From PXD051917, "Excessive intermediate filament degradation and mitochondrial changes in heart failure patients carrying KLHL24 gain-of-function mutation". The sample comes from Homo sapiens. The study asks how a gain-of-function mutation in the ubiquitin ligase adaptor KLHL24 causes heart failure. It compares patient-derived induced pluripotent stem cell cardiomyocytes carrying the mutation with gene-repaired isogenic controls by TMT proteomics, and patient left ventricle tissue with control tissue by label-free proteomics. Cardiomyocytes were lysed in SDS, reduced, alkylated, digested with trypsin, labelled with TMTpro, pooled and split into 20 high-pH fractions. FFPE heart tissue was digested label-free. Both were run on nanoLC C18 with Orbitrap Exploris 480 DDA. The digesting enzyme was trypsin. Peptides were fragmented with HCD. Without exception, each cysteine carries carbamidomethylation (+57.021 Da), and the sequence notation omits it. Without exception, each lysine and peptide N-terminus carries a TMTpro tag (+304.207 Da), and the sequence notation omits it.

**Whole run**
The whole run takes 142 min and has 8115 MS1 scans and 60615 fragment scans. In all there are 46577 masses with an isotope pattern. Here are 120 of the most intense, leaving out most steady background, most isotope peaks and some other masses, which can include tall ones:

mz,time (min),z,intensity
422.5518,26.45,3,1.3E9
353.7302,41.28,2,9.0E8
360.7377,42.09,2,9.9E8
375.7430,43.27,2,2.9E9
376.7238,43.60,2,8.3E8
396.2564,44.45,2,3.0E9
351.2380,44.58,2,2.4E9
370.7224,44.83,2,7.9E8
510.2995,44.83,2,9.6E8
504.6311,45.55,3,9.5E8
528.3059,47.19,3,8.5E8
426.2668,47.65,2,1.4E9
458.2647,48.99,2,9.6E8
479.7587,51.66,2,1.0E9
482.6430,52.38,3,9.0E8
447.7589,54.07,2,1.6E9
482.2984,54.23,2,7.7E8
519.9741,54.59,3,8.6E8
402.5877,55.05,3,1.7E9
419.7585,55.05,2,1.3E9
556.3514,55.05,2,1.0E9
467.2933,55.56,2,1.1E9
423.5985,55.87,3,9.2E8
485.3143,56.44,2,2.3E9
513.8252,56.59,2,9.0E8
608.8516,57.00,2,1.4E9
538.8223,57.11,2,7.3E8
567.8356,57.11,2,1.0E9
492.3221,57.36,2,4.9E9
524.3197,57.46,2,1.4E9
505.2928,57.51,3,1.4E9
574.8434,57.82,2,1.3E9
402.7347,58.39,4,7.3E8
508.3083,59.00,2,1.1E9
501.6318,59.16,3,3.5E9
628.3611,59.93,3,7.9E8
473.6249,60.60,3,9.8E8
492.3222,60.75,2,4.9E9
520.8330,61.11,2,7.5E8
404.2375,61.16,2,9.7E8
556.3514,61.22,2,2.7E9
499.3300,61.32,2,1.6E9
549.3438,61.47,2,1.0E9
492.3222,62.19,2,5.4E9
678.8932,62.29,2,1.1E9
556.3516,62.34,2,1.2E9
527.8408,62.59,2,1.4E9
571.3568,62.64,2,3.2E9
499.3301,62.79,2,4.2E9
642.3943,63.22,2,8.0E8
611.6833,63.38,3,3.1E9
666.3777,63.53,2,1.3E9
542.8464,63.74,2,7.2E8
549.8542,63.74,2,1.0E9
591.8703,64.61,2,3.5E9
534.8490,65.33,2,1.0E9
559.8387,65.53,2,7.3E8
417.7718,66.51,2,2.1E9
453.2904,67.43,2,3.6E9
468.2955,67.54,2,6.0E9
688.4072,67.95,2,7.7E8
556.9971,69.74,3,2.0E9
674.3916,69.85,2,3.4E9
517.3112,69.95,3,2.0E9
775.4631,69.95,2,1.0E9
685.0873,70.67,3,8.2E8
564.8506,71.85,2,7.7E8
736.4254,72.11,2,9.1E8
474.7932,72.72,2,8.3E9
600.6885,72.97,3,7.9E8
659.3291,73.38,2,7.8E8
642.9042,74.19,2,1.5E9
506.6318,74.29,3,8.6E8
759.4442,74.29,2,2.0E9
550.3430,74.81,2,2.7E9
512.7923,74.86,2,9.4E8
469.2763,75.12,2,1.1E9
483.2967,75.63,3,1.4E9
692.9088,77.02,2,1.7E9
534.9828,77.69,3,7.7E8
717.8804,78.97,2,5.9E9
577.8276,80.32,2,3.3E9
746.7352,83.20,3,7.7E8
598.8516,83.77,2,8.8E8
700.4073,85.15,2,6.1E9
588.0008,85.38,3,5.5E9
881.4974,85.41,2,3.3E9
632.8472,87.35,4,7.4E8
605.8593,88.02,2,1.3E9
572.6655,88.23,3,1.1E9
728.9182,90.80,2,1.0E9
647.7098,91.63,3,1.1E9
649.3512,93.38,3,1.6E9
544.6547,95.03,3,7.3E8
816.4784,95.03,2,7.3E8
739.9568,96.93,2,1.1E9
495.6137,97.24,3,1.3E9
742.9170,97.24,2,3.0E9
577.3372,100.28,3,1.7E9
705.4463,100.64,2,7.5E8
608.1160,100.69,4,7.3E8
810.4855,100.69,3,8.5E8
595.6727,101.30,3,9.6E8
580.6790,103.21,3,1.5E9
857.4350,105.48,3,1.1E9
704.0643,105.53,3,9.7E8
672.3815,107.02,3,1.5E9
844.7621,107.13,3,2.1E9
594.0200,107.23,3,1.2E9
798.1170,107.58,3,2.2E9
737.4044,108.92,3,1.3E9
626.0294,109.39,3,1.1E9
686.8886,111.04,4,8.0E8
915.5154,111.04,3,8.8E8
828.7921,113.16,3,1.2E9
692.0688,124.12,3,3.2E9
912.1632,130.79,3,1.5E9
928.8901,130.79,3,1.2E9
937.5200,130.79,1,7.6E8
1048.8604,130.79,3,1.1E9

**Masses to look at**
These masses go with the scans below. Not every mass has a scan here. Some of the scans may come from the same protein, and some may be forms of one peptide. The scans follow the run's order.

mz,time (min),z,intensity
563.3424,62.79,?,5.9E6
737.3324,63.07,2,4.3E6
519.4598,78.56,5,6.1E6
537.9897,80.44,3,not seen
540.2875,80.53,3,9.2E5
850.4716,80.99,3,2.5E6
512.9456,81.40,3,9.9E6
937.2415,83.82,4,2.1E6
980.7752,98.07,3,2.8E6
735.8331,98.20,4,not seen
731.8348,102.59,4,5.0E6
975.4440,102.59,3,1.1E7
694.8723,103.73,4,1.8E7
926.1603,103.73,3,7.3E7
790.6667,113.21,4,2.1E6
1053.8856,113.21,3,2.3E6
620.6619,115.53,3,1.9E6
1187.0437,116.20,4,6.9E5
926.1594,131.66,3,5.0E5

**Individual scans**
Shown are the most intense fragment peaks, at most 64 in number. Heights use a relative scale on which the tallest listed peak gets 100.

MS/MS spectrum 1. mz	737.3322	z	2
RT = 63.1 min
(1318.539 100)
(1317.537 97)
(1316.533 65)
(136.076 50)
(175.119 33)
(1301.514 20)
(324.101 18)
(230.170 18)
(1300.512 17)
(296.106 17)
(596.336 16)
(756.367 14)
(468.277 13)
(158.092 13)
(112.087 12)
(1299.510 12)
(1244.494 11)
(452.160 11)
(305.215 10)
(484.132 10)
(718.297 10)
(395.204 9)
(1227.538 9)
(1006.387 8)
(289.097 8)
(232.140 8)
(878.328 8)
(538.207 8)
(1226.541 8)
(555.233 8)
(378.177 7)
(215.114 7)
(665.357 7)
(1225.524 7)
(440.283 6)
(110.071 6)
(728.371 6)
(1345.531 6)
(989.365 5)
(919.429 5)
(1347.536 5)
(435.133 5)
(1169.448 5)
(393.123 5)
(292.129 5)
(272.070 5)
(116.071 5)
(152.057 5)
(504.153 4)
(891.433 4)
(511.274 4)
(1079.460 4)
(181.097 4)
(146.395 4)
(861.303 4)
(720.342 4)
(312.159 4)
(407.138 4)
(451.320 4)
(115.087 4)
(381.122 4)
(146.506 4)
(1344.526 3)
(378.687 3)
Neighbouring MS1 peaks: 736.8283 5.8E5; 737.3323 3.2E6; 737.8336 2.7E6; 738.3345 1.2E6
Putative peptide: YQCYCYGR, 0.99
From: Fibronectin (FN1, P02751)
Assignments: 175.119 y1, 232.140 y2, 395.204 y3, 555.233 y4, 718.297 y5, 878.328 y6, 1006.387 y7, 468.277 b1, 596.336 b2, 756.367 b3, 919.429 b4, 1079.460 b5, 158.092 y1-17, 215.114 y2-17, 378.177 y3-17, 538.207 y4-17, 861.303 y6-17, 989.365 y7-17, 440.283 a1, 728.371 a3, 891.433 a4, 381.122 internal CYG, 452.160 internal QCY, 484.132 internal CYC, 112.087 imm R-17, 136.076 imm Y, 305.215 cleaved tag

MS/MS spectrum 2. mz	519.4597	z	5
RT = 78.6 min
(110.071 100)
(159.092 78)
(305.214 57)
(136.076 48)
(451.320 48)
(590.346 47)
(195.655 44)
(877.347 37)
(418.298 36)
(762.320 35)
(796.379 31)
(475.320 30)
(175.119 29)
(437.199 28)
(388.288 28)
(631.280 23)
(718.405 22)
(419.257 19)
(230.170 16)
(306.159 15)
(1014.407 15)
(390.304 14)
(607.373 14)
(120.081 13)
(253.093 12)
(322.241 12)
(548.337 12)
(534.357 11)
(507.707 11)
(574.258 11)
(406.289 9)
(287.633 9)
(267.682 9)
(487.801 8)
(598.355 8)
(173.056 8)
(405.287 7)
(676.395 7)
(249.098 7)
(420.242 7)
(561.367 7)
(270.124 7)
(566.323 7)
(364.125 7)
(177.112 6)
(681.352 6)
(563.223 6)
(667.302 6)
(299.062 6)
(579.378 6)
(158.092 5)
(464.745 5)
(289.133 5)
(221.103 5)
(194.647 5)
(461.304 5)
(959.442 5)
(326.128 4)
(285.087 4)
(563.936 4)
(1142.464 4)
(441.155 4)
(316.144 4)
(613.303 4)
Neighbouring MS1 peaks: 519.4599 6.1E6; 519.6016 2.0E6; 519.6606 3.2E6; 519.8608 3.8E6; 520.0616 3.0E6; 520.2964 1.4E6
Putative peptide: IGDQWDKQHDMGHMMR, 0.99
From: Fibronectin (FN1, P02751)
Assignments: 175.119 y1, 306.159 y2, 437.199 y3, 574.258 y4, 287.633 y4^2, 631.280 y5, 316.144 y5^2, 762.320 y6, 877.347 y7, 1014.407 y8, 507.707 y8^2, 1142.464 y9, 563.936 y11^3, 418.298 b1, 475.320 b2, 590.346 b3, 718.405 b4, 158.092 y1-17, 289.133 y2-17, 563.223 y9-17^2, 390.304 a1, 173.056 internal GD, 253.093 internal HD, 326.128 internal MGH, 441.155 internal HDMG, 548.337 internal DK, 561.367 internal KQ, 676.395 internal DKQ, 110.071 imm H, 159.092 imm W, 305.214 cleaved tag

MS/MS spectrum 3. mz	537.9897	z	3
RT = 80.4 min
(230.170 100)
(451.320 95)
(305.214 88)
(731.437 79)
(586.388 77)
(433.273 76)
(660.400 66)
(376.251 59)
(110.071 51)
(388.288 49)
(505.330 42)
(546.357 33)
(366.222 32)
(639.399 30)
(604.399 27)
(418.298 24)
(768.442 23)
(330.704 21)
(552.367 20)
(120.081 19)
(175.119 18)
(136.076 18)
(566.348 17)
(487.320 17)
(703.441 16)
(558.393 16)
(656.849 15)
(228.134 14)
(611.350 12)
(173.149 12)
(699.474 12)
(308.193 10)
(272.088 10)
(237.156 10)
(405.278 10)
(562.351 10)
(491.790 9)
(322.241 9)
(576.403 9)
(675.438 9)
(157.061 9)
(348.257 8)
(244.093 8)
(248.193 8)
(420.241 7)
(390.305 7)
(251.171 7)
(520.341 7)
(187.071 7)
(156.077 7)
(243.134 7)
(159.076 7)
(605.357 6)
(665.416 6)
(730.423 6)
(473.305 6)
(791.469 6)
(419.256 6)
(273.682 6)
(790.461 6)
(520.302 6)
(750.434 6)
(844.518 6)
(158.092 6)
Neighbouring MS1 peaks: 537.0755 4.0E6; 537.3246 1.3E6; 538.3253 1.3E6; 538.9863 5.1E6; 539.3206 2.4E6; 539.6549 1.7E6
Putative peptide: QLNAIESTK, 0.99
From: PHD finger protein 3 (PHF3, Q92576)
Assignments: 451.320 y1, 552.367 y2, 639.399 y3, 768.442 y4, 433.273 b1, 546.357 b2, 660.400 b3, 731.437 b4, 844.518 b5, 750.434 y4-18, 405.278 a1, 703.441 a4, 305.214 cleaved tag

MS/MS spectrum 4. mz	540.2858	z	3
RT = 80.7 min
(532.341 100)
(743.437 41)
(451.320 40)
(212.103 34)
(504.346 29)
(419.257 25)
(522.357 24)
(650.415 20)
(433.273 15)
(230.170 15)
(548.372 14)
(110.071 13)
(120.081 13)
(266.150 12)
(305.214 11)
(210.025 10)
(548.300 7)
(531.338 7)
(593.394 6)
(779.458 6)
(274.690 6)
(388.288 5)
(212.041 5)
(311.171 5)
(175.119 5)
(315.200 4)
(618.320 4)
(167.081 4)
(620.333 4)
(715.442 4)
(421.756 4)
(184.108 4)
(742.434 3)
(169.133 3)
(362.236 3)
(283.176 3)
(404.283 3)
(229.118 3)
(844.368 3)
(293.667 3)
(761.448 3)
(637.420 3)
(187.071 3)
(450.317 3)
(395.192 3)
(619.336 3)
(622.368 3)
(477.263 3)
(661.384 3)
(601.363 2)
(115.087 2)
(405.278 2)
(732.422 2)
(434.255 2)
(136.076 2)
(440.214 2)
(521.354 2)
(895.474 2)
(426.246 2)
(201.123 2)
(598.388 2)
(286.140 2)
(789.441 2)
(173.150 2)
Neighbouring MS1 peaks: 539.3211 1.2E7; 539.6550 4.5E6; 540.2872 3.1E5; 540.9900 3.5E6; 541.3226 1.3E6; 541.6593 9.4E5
Putative peptide: NEALM[Oxidation]ECK, 0.50 or other, 0.50
From: PHD finger protein 3 (PHF3, Q92576), if the peptide is right
Assignments: 451.320 y1, 419.257 b1, 548.300 b2, 619.336 b3, 732.422 b4, 305.214 cleaved tag

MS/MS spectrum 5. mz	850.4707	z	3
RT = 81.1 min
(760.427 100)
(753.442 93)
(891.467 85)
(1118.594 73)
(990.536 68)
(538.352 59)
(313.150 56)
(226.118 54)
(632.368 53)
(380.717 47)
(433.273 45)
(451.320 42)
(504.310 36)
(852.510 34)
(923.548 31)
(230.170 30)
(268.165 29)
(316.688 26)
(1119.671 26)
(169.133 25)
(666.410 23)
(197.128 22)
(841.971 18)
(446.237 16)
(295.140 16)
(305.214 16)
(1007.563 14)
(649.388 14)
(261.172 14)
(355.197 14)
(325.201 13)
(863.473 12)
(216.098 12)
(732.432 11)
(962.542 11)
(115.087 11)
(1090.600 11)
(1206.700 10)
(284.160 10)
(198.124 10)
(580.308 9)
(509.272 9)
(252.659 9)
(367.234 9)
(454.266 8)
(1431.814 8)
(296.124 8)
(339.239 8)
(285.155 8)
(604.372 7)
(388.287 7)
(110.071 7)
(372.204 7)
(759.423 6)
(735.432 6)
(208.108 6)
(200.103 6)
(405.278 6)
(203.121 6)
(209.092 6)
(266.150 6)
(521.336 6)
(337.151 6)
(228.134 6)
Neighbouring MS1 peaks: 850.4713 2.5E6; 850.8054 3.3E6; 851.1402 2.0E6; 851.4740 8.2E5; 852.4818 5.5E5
Putative peptide: QAQQMVQPQSPVAVSQSK, 0.99
From: Fibronectin (FN1, P02751)
Assignments: 451.320 y1, 538.352 y2, 666.410 y3, 753.442 y4, 852.510 y5, 923.548 y6, 1119.671 y8, 1206.700 y9, 1431.814 y11, 433.273 b1, 504.310 b2, 632.368 b3, 760.427 b4, 891.467 b5, 990.536 b6, 1118.594 b7, 649.388 y3-17, 735.432 y4-18, 405.278 a1, 604.372 a3, 732.432 a4, 863.473 a5, 962.542 a6, 1090.600 a7, 169.133 internal PV-28, 197.128 internal PV, 198.124 internal QP-28, 200.103 internal AQ, 216.098 internal QS, 226.118 internal QP, 228.134 internal VQ, 266.150 internal SPV-18, 268.165 internal PVA, 284.160 internal SPV, 295.140 internal PQS-18, 313.150 internal PQS, 355.197 internal SPVA, 367.234 internal PVAV, 454.266 internal PVAVS, 509.272 internal PQSPV, 580.308 internal PQSPVA, 305.214 cleaved tag

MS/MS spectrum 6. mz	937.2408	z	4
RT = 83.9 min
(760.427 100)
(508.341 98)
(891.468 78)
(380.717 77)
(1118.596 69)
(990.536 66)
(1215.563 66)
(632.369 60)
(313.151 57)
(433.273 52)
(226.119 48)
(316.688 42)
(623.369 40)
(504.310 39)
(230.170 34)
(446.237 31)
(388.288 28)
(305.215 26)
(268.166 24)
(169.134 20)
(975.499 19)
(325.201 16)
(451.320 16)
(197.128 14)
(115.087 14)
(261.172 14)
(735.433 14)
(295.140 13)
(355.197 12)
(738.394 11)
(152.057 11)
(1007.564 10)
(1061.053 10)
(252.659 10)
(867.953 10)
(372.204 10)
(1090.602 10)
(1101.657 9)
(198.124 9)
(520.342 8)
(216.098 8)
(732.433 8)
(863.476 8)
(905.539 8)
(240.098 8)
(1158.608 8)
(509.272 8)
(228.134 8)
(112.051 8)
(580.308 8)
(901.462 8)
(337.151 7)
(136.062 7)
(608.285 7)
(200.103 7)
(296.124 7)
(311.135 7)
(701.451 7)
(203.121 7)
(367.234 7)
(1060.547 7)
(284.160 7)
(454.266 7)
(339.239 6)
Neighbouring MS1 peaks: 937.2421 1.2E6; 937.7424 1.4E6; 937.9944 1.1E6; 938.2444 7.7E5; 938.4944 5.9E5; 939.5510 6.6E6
Relative to scan 5, this peptide measures about 1196.54 Da heavier. Recurring here: that scan's b1, b2, b3, b4, b5, b6, b7 and y1.
Putative peptide: QAQQMVQPQSPVAVSQSKPGCYDN[Deamidated]GK, 0.99
From: Fibronectin (FN1, P02751)
Assignments: 451.320 y1, 508.341 y2, 623.369 y3, 738.394 y4, 901.462 y5, 1215.563 y8, 608.285 y8^2, 867.953 y10^2, 975.499 y12^2, 1060.547 y14^2, 1158.608 y16^2, 433.273 b1, 504.310 b2, 632.369 b3, 760.427 b4, 891.468 b5, 990.536 b6, 1118.596 b7, 732.433 a4, 863.476 a5, 1090.602 a7, 169.134 internal PV-28, 197.128 internal PV, 198.124 internal QP-28, 200.103 internal AQ, 216.098 internal QS, 226.119 internal QP, 228.134 internal VQ, 268.166 internal PVA, 284.160 internal SPV, 295.140 internal PQS-18, 313.151 internal PQS, 355.197 internal SPVA, 367.234 internal PVAV, 454.266 internal PVAVS, 509.272 internal PQSPV, 520.342 internal SK, 580.308 internal PQSPVA, 735.433 internal SQSK, 305.215 cleaved tag, 1061.053 y14^2 13C

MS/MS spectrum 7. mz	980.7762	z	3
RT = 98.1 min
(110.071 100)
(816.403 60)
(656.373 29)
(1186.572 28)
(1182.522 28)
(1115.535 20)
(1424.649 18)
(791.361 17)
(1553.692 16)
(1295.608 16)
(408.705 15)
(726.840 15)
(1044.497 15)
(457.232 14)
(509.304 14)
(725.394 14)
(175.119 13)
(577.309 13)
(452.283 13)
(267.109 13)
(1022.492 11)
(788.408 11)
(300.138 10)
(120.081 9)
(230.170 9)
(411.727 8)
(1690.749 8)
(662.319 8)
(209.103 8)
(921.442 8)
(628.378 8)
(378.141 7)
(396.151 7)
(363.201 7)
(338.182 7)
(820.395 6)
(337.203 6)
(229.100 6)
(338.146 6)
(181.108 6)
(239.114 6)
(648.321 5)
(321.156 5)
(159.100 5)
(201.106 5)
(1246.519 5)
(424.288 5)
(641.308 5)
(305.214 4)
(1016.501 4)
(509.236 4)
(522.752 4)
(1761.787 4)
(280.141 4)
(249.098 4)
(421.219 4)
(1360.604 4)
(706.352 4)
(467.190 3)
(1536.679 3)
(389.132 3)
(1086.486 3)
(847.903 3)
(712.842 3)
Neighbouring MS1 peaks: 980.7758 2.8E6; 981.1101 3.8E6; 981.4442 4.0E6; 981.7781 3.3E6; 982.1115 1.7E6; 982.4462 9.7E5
Putative peptide: FGFCPMAAHEEICTTNEGVM[Oxidation]YR, 0.99
From: Fibronectin (FN1, P02751)
Assignments: 175.119 y1, 338.182 y2, 641.308 y5, 321.156 y5^2, 1086.486 y9, 1246.519 y10, 452.283 b1, 509.304 b2, 656.373 b3, 816.403 b4, 1044.497 b6, 1115.535 b7, 1186.572 b8, 662.319 b9^2, 726.840 b10^2, 791.361 b11^2, 847.903 b12^2, 421.219 y3-64, 577.309 y5-64, 706.352 y6-64, 820.395 y7-64, 921.442 y8-64, 1022.492 y9-64, 1182.522 y10-64, 1295.608 y11-64, 1424.649 y12-64, 1553.692 y13-64, 1690.749 y14-64, 1761.787 y15-64, 424.288 a1, 628.378 a3, 788.408 a4, 1016.501 a6, 181.108 internal AH-28, 201.106 internal PM-28, 209.103 internal AH, 229.100 internal PM, 239.114 internal HE-28, 249.098 internal HE-18, 267.109 internal HE, 280.141 internal AAH, 300.138 internal PMA, 338.146 internal AHE, 378.141 internal HEE-18, 389.132 internal CPM, 396.151 internal HEE, 467.190 internal AHEE, 509.236 internal HEEI, 110.071 imm H, 120.081 imm F, 305.214 cleaved tag

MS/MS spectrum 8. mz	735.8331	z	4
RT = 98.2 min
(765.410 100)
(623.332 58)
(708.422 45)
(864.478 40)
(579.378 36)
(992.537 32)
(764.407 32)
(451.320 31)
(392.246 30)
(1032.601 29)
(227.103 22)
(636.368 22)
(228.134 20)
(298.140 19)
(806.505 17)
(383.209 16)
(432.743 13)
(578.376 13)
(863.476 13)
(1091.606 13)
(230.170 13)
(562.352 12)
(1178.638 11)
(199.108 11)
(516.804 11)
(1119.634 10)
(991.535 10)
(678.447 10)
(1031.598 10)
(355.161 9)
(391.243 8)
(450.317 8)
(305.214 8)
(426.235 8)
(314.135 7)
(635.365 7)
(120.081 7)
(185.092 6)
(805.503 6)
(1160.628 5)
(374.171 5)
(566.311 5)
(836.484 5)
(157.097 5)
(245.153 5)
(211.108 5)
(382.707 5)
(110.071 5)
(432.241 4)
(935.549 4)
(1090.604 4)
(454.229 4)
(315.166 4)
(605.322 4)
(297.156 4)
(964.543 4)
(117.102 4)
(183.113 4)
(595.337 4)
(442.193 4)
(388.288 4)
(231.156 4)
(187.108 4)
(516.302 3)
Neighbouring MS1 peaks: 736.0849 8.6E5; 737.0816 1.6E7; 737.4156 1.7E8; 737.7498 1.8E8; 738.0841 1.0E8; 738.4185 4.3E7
Putative peptide: FGFCPMAAHEEICTTNEGVM[Oxidation]YR, 0.45 or FGFCPM[Oxidation]AAHEEICTTNEGVMYR, 0.15 or other, 0.40
The doubt is over which residue is modified.
From: Fibronectin (FN1, P02751), if the peptide is right
Assignments for the first candidate: 110.071 imm H, 120.081 imm F, 305.214 cleaved tag

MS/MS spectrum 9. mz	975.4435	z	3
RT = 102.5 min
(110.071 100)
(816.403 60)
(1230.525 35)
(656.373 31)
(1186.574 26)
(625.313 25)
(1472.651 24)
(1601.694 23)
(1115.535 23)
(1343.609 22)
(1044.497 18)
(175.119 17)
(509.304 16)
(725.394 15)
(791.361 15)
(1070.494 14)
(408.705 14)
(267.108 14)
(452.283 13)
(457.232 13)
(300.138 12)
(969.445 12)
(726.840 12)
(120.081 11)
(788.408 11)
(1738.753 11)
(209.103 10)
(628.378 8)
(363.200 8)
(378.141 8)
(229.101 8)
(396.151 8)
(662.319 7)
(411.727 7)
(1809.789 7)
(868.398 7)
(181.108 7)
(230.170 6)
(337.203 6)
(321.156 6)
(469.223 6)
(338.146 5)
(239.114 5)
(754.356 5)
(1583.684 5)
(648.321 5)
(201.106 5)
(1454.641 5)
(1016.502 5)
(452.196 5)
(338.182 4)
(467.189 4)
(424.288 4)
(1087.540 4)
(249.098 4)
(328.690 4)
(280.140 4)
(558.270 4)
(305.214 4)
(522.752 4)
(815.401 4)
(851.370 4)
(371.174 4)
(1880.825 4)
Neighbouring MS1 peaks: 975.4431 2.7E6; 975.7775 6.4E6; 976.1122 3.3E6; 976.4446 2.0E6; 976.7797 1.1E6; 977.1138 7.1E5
Relative to scan 7, this peptide measures about 16.00 Da lighter. Shared peaks include that scan's b6, b7, b8, b9^2, b10^2, b11^2, y1 and y2. Moved by the same mass: scan 7's y5 to 625.313, y9 to 1070.494, y10 to 1230.525.
Putative peptide: FGFCPMAAHEEICTTNEGVMYR, 0.99
From: Fibronectin (FN1, P02751)
Assignments: 175.119 y1, 338.182 y2, 469.223 y3, 625.313 y5, 754.356 y6, 868.398 y7, 969.445 y8, 1070.494 y9, 1230.525 y10, 1343.609 y11, 1472.651 y12, 1601.694 y13, 1738.753 y14, 1809.789 y15, 1880.825 y16, 452.283 b1, 509.304 b2, 656.373 b3, 816.403 b4, 1044.497 b6, 1115.535 b7, 1186.574 b8, 662.319 b9^2, 726.840 b10^2, 791.361 b11^2, 321.156 y2-17, 452.196 y3-17, 851.370 y7-17, 1454.641 y12-18, 1583.684 y13-18, 424.288 a1, 628.378 a3, 788.408 a4, 1016.502 a6, 1087.540 a7, 181.108 internal AH-28, 201.106 internal PM-28, 209.103 internal AH, 229.101 internal PM, 239.114 internal HE-28, 249.098 internal HE-18, 267.108 internal HE, 280.140 internal AAH, 300.138 internal PMA, 338.146 internal AHE, 371.174 internal PMAA, 378.141 internal HEE-18, 396.151 internal HEE, 467.189 internal AHEE, 110.071 imm H, 120.081 imm F, 305.214 cleaved tag

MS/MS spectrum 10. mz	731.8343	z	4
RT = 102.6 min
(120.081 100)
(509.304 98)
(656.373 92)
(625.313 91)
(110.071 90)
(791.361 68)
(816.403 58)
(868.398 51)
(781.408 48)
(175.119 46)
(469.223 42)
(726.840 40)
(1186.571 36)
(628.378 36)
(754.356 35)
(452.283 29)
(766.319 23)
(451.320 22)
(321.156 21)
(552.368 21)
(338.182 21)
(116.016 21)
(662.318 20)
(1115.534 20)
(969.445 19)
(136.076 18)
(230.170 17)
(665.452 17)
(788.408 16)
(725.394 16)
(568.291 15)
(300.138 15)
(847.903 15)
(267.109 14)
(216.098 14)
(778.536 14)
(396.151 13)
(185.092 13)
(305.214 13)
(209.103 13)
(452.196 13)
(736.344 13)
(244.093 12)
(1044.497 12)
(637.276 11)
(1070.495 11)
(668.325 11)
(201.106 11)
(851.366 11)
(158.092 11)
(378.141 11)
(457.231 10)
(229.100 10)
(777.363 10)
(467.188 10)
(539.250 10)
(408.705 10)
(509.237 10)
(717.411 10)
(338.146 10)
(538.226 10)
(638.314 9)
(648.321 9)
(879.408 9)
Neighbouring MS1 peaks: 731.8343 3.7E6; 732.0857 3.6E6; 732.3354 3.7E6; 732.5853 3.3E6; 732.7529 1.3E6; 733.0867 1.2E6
The same neutral mass as scan 9, in a different charge state and at about the same time. The peaks in common include scan 9's y1, y2, y3, y5, y6, y7, y8 and y9.
Putative peptide: FGFCPMAAHEEICTTNEGVMYR, 0.99
From: Fibronectin (FN1, P02751)
Assignments: 175.119 y1, 338.182 y2, 469.223 y3, 568.291 y4, 625.313 y5, 754.356 y6, 868.398 y7, 969.445 y8, 1070.495 y9, 452.283 b1, 509.304 b2, 656.373 b3, 816.403 b4, 1044.497 b6, 1115.534 b7, 1186.571 b8, 662.318 b9^2, 726.840 b10^2, 791.361 b11^2, 847.903 b12^2, 158.092 y1-17, 321.156 y2-17, 452.196 y3-17, 736.344 y6-18, 851.366 y7-17, 628.378 a3, 788.408 a4, 201.106 internal PM-28, 209.103 internal AH, 216.098 internal TN, 229.100 internal PM, 244.093 internal NE, 267.109 internal HE, 300.138 internal PMA, 338.146 internal AHE, 378.141 internal HEE-18, 396.151 internal HEE, 467.188 internal AHEE, 509.237 internal HEEI, 637.276 internal PMAAHE, 110.071 imm H, 120.081 imm F, 136.076 imm Y, 305.214 cleaved tag

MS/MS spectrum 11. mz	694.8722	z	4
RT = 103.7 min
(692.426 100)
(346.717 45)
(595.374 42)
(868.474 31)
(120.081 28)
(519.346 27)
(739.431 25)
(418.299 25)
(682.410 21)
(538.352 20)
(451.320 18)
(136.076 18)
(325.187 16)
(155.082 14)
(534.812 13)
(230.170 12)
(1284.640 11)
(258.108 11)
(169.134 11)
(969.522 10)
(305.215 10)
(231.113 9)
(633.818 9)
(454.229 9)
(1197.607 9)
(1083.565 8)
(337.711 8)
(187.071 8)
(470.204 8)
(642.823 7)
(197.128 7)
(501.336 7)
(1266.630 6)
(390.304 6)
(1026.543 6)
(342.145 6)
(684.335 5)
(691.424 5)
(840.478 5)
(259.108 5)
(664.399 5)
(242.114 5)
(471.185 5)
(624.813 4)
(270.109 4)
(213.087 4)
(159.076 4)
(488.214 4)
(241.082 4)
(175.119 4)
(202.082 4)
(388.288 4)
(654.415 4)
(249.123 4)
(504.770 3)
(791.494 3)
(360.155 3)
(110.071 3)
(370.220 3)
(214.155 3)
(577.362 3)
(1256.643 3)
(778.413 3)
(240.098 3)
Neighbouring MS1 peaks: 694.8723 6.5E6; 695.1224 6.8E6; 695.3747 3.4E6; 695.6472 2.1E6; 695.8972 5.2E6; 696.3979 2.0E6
Putative peptide: ITYGETGGNSPVQEFTVPGSK, 0.99
From: Fibronectin (FN1, P02751)
Assignments: 451.320 y1, 538.352 y2, 595.374 y3, 692.426 y4, 346.717 y4^2, 791.494 y5, 418.299 b1, 519.346 b2, 682.410 b3, 739.431 b4, 868.474 b5, 969.522 b6, 1026.543 b7, 1083.565 b8, 1197.607 b9, 1284.640 b10, 577.362 y3-18, 337.711 y4-18^2, 501.336 b2-18, 664.399 b3-18, 1266.630 b10-18, 390.304 a1, 654.415 a3, 840.478 a5, 1256.643 a10, 155.082 internal PG, 159.076 internal TG, 169.134 internal PV-28, 187.071 internal GE, 197.128 internal PV, 202.082 internal NS, 231.113 internal FT-18, 240.098 internal QE-18, 242.114 internal PGS, 249.123 internal FT, 258.108 internal QE, 325.187 internal PVQ, 454.229 internal PVQE, 120.081 imm F, 136.076 imm Y, 305.215 cleaved tag

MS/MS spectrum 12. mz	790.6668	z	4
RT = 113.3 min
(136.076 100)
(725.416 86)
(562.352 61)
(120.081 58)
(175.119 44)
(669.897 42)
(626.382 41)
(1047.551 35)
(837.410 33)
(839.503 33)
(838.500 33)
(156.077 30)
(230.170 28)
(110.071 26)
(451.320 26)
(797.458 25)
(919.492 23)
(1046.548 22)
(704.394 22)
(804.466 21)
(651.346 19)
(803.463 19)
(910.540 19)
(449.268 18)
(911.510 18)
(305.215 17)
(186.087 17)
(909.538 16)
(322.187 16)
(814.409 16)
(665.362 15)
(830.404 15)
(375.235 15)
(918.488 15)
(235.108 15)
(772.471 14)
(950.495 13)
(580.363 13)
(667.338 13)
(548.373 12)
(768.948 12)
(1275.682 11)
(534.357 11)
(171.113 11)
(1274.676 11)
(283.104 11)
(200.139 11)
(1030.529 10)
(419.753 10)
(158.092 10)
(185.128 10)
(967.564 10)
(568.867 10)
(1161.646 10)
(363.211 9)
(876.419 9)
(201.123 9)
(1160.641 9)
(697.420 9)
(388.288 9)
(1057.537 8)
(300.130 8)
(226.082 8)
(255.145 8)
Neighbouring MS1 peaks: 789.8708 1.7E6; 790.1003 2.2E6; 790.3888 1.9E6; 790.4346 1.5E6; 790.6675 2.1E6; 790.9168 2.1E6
Putative peptide: QKTGLDSPTGIDFSDITANSFTVH, 0.90
From: Fibronectin (FN1, P02751)
Assignments: 156.077 y1, 255.145 y2, 876.419 y8, 568.867 b5^2, 626.382 b6^2, 669.897 b7^2, 768.948 b9^2, 797.458 b10^2, 911.510 b12^2, 110.071 imm H, 120.081 imm F, 305.215 cleaved tag

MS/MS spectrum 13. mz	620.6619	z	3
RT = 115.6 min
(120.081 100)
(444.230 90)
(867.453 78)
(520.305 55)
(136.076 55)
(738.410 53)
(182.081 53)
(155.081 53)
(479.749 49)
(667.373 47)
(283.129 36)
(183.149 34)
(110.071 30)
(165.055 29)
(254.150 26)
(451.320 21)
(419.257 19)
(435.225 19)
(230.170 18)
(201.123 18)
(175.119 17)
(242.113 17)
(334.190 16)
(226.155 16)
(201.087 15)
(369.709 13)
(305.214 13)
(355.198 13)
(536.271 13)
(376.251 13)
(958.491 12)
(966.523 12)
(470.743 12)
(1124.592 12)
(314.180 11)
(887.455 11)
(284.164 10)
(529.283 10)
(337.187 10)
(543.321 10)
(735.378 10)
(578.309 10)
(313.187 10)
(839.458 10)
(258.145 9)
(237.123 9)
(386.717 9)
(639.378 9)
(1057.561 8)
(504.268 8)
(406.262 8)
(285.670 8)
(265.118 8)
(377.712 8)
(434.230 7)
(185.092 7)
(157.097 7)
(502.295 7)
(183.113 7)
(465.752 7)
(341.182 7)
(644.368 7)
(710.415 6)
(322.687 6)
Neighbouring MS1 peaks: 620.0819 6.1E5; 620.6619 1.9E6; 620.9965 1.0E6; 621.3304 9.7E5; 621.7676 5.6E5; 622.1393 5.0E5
Putative peptide: NTFAEVTGLSPGVTY, 0.99
From: Fibronectin (FN1, P02751)
Assignments: 182.081 y1, 283.129 y2, 536.271 y5, 419.257 b1, 520.305 b2, 667.373 b3, 738.410 b4, 867.453 b5, 966.523 b6, 1124.592 b8, 265.118 y2-18, 502.295 b2-18, 639.378 a3, 710.415 a4, 839.458 a5, 155.081 internal PG, 157.097 internal GV, 183.113 internal VT-18, 185.092 internal SP, 201.087 internal AE, 201.123 internal VT, 242.113 internal SPG, 254.150 internal PGV, 258.145 internal VTG, 341.182 internal SPGV, 355.198 internal GLSP, 120.081 imm F, 136.076 imm Y, 305.214 cleaved tag

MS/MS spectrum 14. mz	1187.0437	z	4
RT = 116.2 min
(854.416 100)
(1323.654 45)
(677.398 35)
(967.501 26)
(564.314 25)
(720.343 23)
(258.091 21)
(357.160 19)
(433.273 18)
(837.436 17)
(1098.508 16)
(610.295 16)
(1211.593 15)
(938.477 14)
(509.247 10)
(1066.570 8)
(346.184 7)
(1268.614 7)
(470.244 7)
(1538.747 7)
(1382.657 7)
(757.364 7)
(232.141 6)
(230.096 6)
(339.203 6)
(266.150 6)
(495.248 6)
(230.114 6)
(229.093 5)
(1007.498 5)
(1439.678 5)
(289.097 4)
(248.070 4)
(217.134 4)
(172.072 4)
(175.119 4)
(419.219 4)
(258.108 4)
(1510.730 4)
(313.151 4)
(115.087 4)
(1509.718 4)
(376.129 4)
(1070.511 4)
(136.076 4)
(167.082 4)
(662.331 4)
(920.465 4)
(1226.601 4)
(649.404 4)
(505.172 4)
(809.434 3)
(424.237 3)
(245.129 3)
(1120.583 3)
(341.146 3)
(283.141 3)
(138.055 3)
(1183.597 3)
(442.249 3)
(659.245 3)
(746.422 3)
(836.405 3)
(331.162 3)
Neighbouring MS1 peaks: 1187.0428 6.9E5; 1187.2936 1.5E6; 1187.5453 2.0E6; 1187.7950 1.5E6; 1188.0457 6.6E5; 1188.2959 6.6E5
Putative peptide: QMLCTCLGNGVSCQETAVTQTYGGNSNGEPCVLPFTYNGR, 0.99
From: Fibronectin (FN1, P02751)
Assignments: 175.119 y1, 232.141 y2, 346.184 y3, 509.247 y4, 610.295 y5, 757.364 y6, 854.416 y7, 967.501 y8, 1066.570 y9, 1226.601 y10, 1323.654 y11, 662.331 y11^2, 1509.718 y13, 433.273 b1, 564.314 b2, 677.398 b3, 837.436 b4, 938.477 b5, 1098.508 b6, 1211.593 b7, 1268.614 b8, 1382.657 b9, 1439.678 b10, 1538.747 b11, 836.405 y7-18, 920.465 b5-18, 649.404 a3, 809.434 a4, 1070.511 a6, 1183.597 a7, 172.072 internal GN, 217.134 internal PF-28, 229.093 internal GNG, 230.096 internal PC-28, 230.114 internal TQ, 245.129 internal PF, 248.070 internal SC, 258.091 internal PC, 258.108 internal QE, 289.097 internal CQ, 313.151 internal TQT-18, 331.162 internal TQT, 357.160 internal PCV, 376.129 internal SCQ, 470.244 internal PCVL, 505.172 internal SCQE, 136.076 imm Y, 1510.730 y13 13C

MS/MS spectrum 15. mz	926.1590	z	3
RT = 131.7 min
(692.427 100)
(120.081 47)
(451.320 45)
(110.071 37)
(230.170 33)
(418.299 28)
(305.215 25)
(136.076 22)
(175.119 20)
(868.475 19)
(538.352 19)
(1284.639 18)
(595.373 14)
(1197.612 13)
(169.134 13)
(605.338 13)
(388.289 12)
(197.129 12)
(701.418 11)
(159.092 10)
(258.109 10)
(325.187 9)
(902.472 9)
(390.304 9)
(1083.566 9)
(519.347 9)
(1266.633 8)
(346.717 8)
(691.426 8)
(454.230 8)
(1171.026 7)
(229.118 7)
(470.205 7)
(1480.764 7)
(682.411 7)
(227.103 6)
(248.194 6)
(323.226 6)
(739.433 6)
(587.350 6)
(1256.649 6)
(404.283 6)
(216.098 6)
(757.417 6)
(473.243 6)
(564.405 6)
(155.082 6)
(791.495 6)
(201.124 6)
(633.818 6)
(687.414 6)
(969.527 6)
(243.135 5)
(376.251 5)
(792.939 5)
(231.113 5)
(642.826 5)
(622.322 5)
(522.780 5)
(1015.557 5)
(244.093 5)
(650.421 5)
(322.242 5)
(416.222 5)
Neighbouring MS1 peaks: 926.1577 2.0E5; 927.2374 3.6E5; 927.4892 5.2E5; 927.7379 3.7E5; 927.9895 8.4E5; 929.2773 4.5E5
The same neutral mass as scan 11, at another charge, but 28 min later. Shared peaks include that scan's b9, b10, y1, y2, y3, y4, y4^2 and y5.
Putative peptide: ITYGETGGNSPVQEFTVPGSK, 0.99
From: Fibronectin (FN1, P02751)
Assignments: 451.320 y1, 538.352 y2, 595.373 y3, 692.427 y4, 346.717 y4^2, 791.495 y5, 418.299 b1, 519.347 b2, 682.411 b3, 739.433 b4, 868.475 b5, 969.527 b6, 1083.566 b8, 1197.612 b9, 1284.639 b10, 1480.764 b12, 1266.633 b10-18, 390.304 a1, 1256.649 a10, 155.082 internal PG, 169.134 internal PV-28, 197.129 internal PV, 201.124 internal TV, 216.098 internal TGG, 258.109 internal QE, 325.187 internal PVQ, 454.230 internal PVQE, 120.081 imm F, 136.076 imm Y, 305.215 cleaved tag

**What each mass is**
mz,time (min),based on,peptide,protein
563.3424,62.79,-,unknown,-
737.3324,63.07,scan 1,YQCYCYGR,FN1
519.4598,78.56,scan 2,IGDQWDKQHDMGHMMR,FN1
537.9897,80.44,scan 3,QLNAIESTK,PHF3
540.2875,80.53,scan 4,NEALM[Oxidation]ECK (uncertain),"PHF3, if the peptide is right"
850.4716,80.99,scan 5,QAQQMVQPQSPVAVSQSK,FN1
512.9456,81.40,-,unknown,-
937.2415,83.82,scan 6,QAQQMVQPQSPVAVSQSKPGCYDN[Deamidated]GK,FN1
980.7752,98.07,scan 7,FGFCPMAAHEEICTTNEGVM[Oxidation]YR,FN1
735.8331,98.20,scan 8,FGFCPMAAHEEICTTNEGVM[Oxidation]YR (only a guess),"FN1, if the peptide is right"
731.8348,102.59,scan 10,FGFCPMAAHEEICTTNEGVMYR,FN1
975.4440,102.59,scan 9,FGFCPMAAHEEICTTNEGVMYR,FN1
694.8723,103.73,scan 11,ITYGETGGNSPVQEFTVPGSK,FN1
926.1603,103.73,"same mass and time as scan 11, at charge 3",ITYGETGGNSPVQEFTVPGSK,FN1
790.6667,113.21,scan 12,QKTGLDSPTGIDFSDITANSFTVH,FN1
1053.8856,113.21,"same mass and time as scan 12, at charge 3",QKTGLDSPTGIDFSDITANSFTVH,FN1
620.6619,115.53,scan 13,NTFAEVTGLSPGVTY,FN1
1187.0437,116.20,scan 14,QMLCTCLGNGVSCQETAVTQTYGGNSNGEPCVLPFTYNGR,FN1
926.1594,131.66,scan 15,ITYGETGGNSPVQEFTVPGSK,FN1

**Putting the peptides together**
- Scans 1, 2, 5, 6, 7, 9, 10, 11, 12, 13, 14 and 15: 9 peptides of Fibronectin (FN1, P02751). These scans cover residues 32-57, 330-369, 458-495, 585-592, 959-973, 1445-1468 and 1571-1591 of its 2477 residues. Scan 8 may belong here too.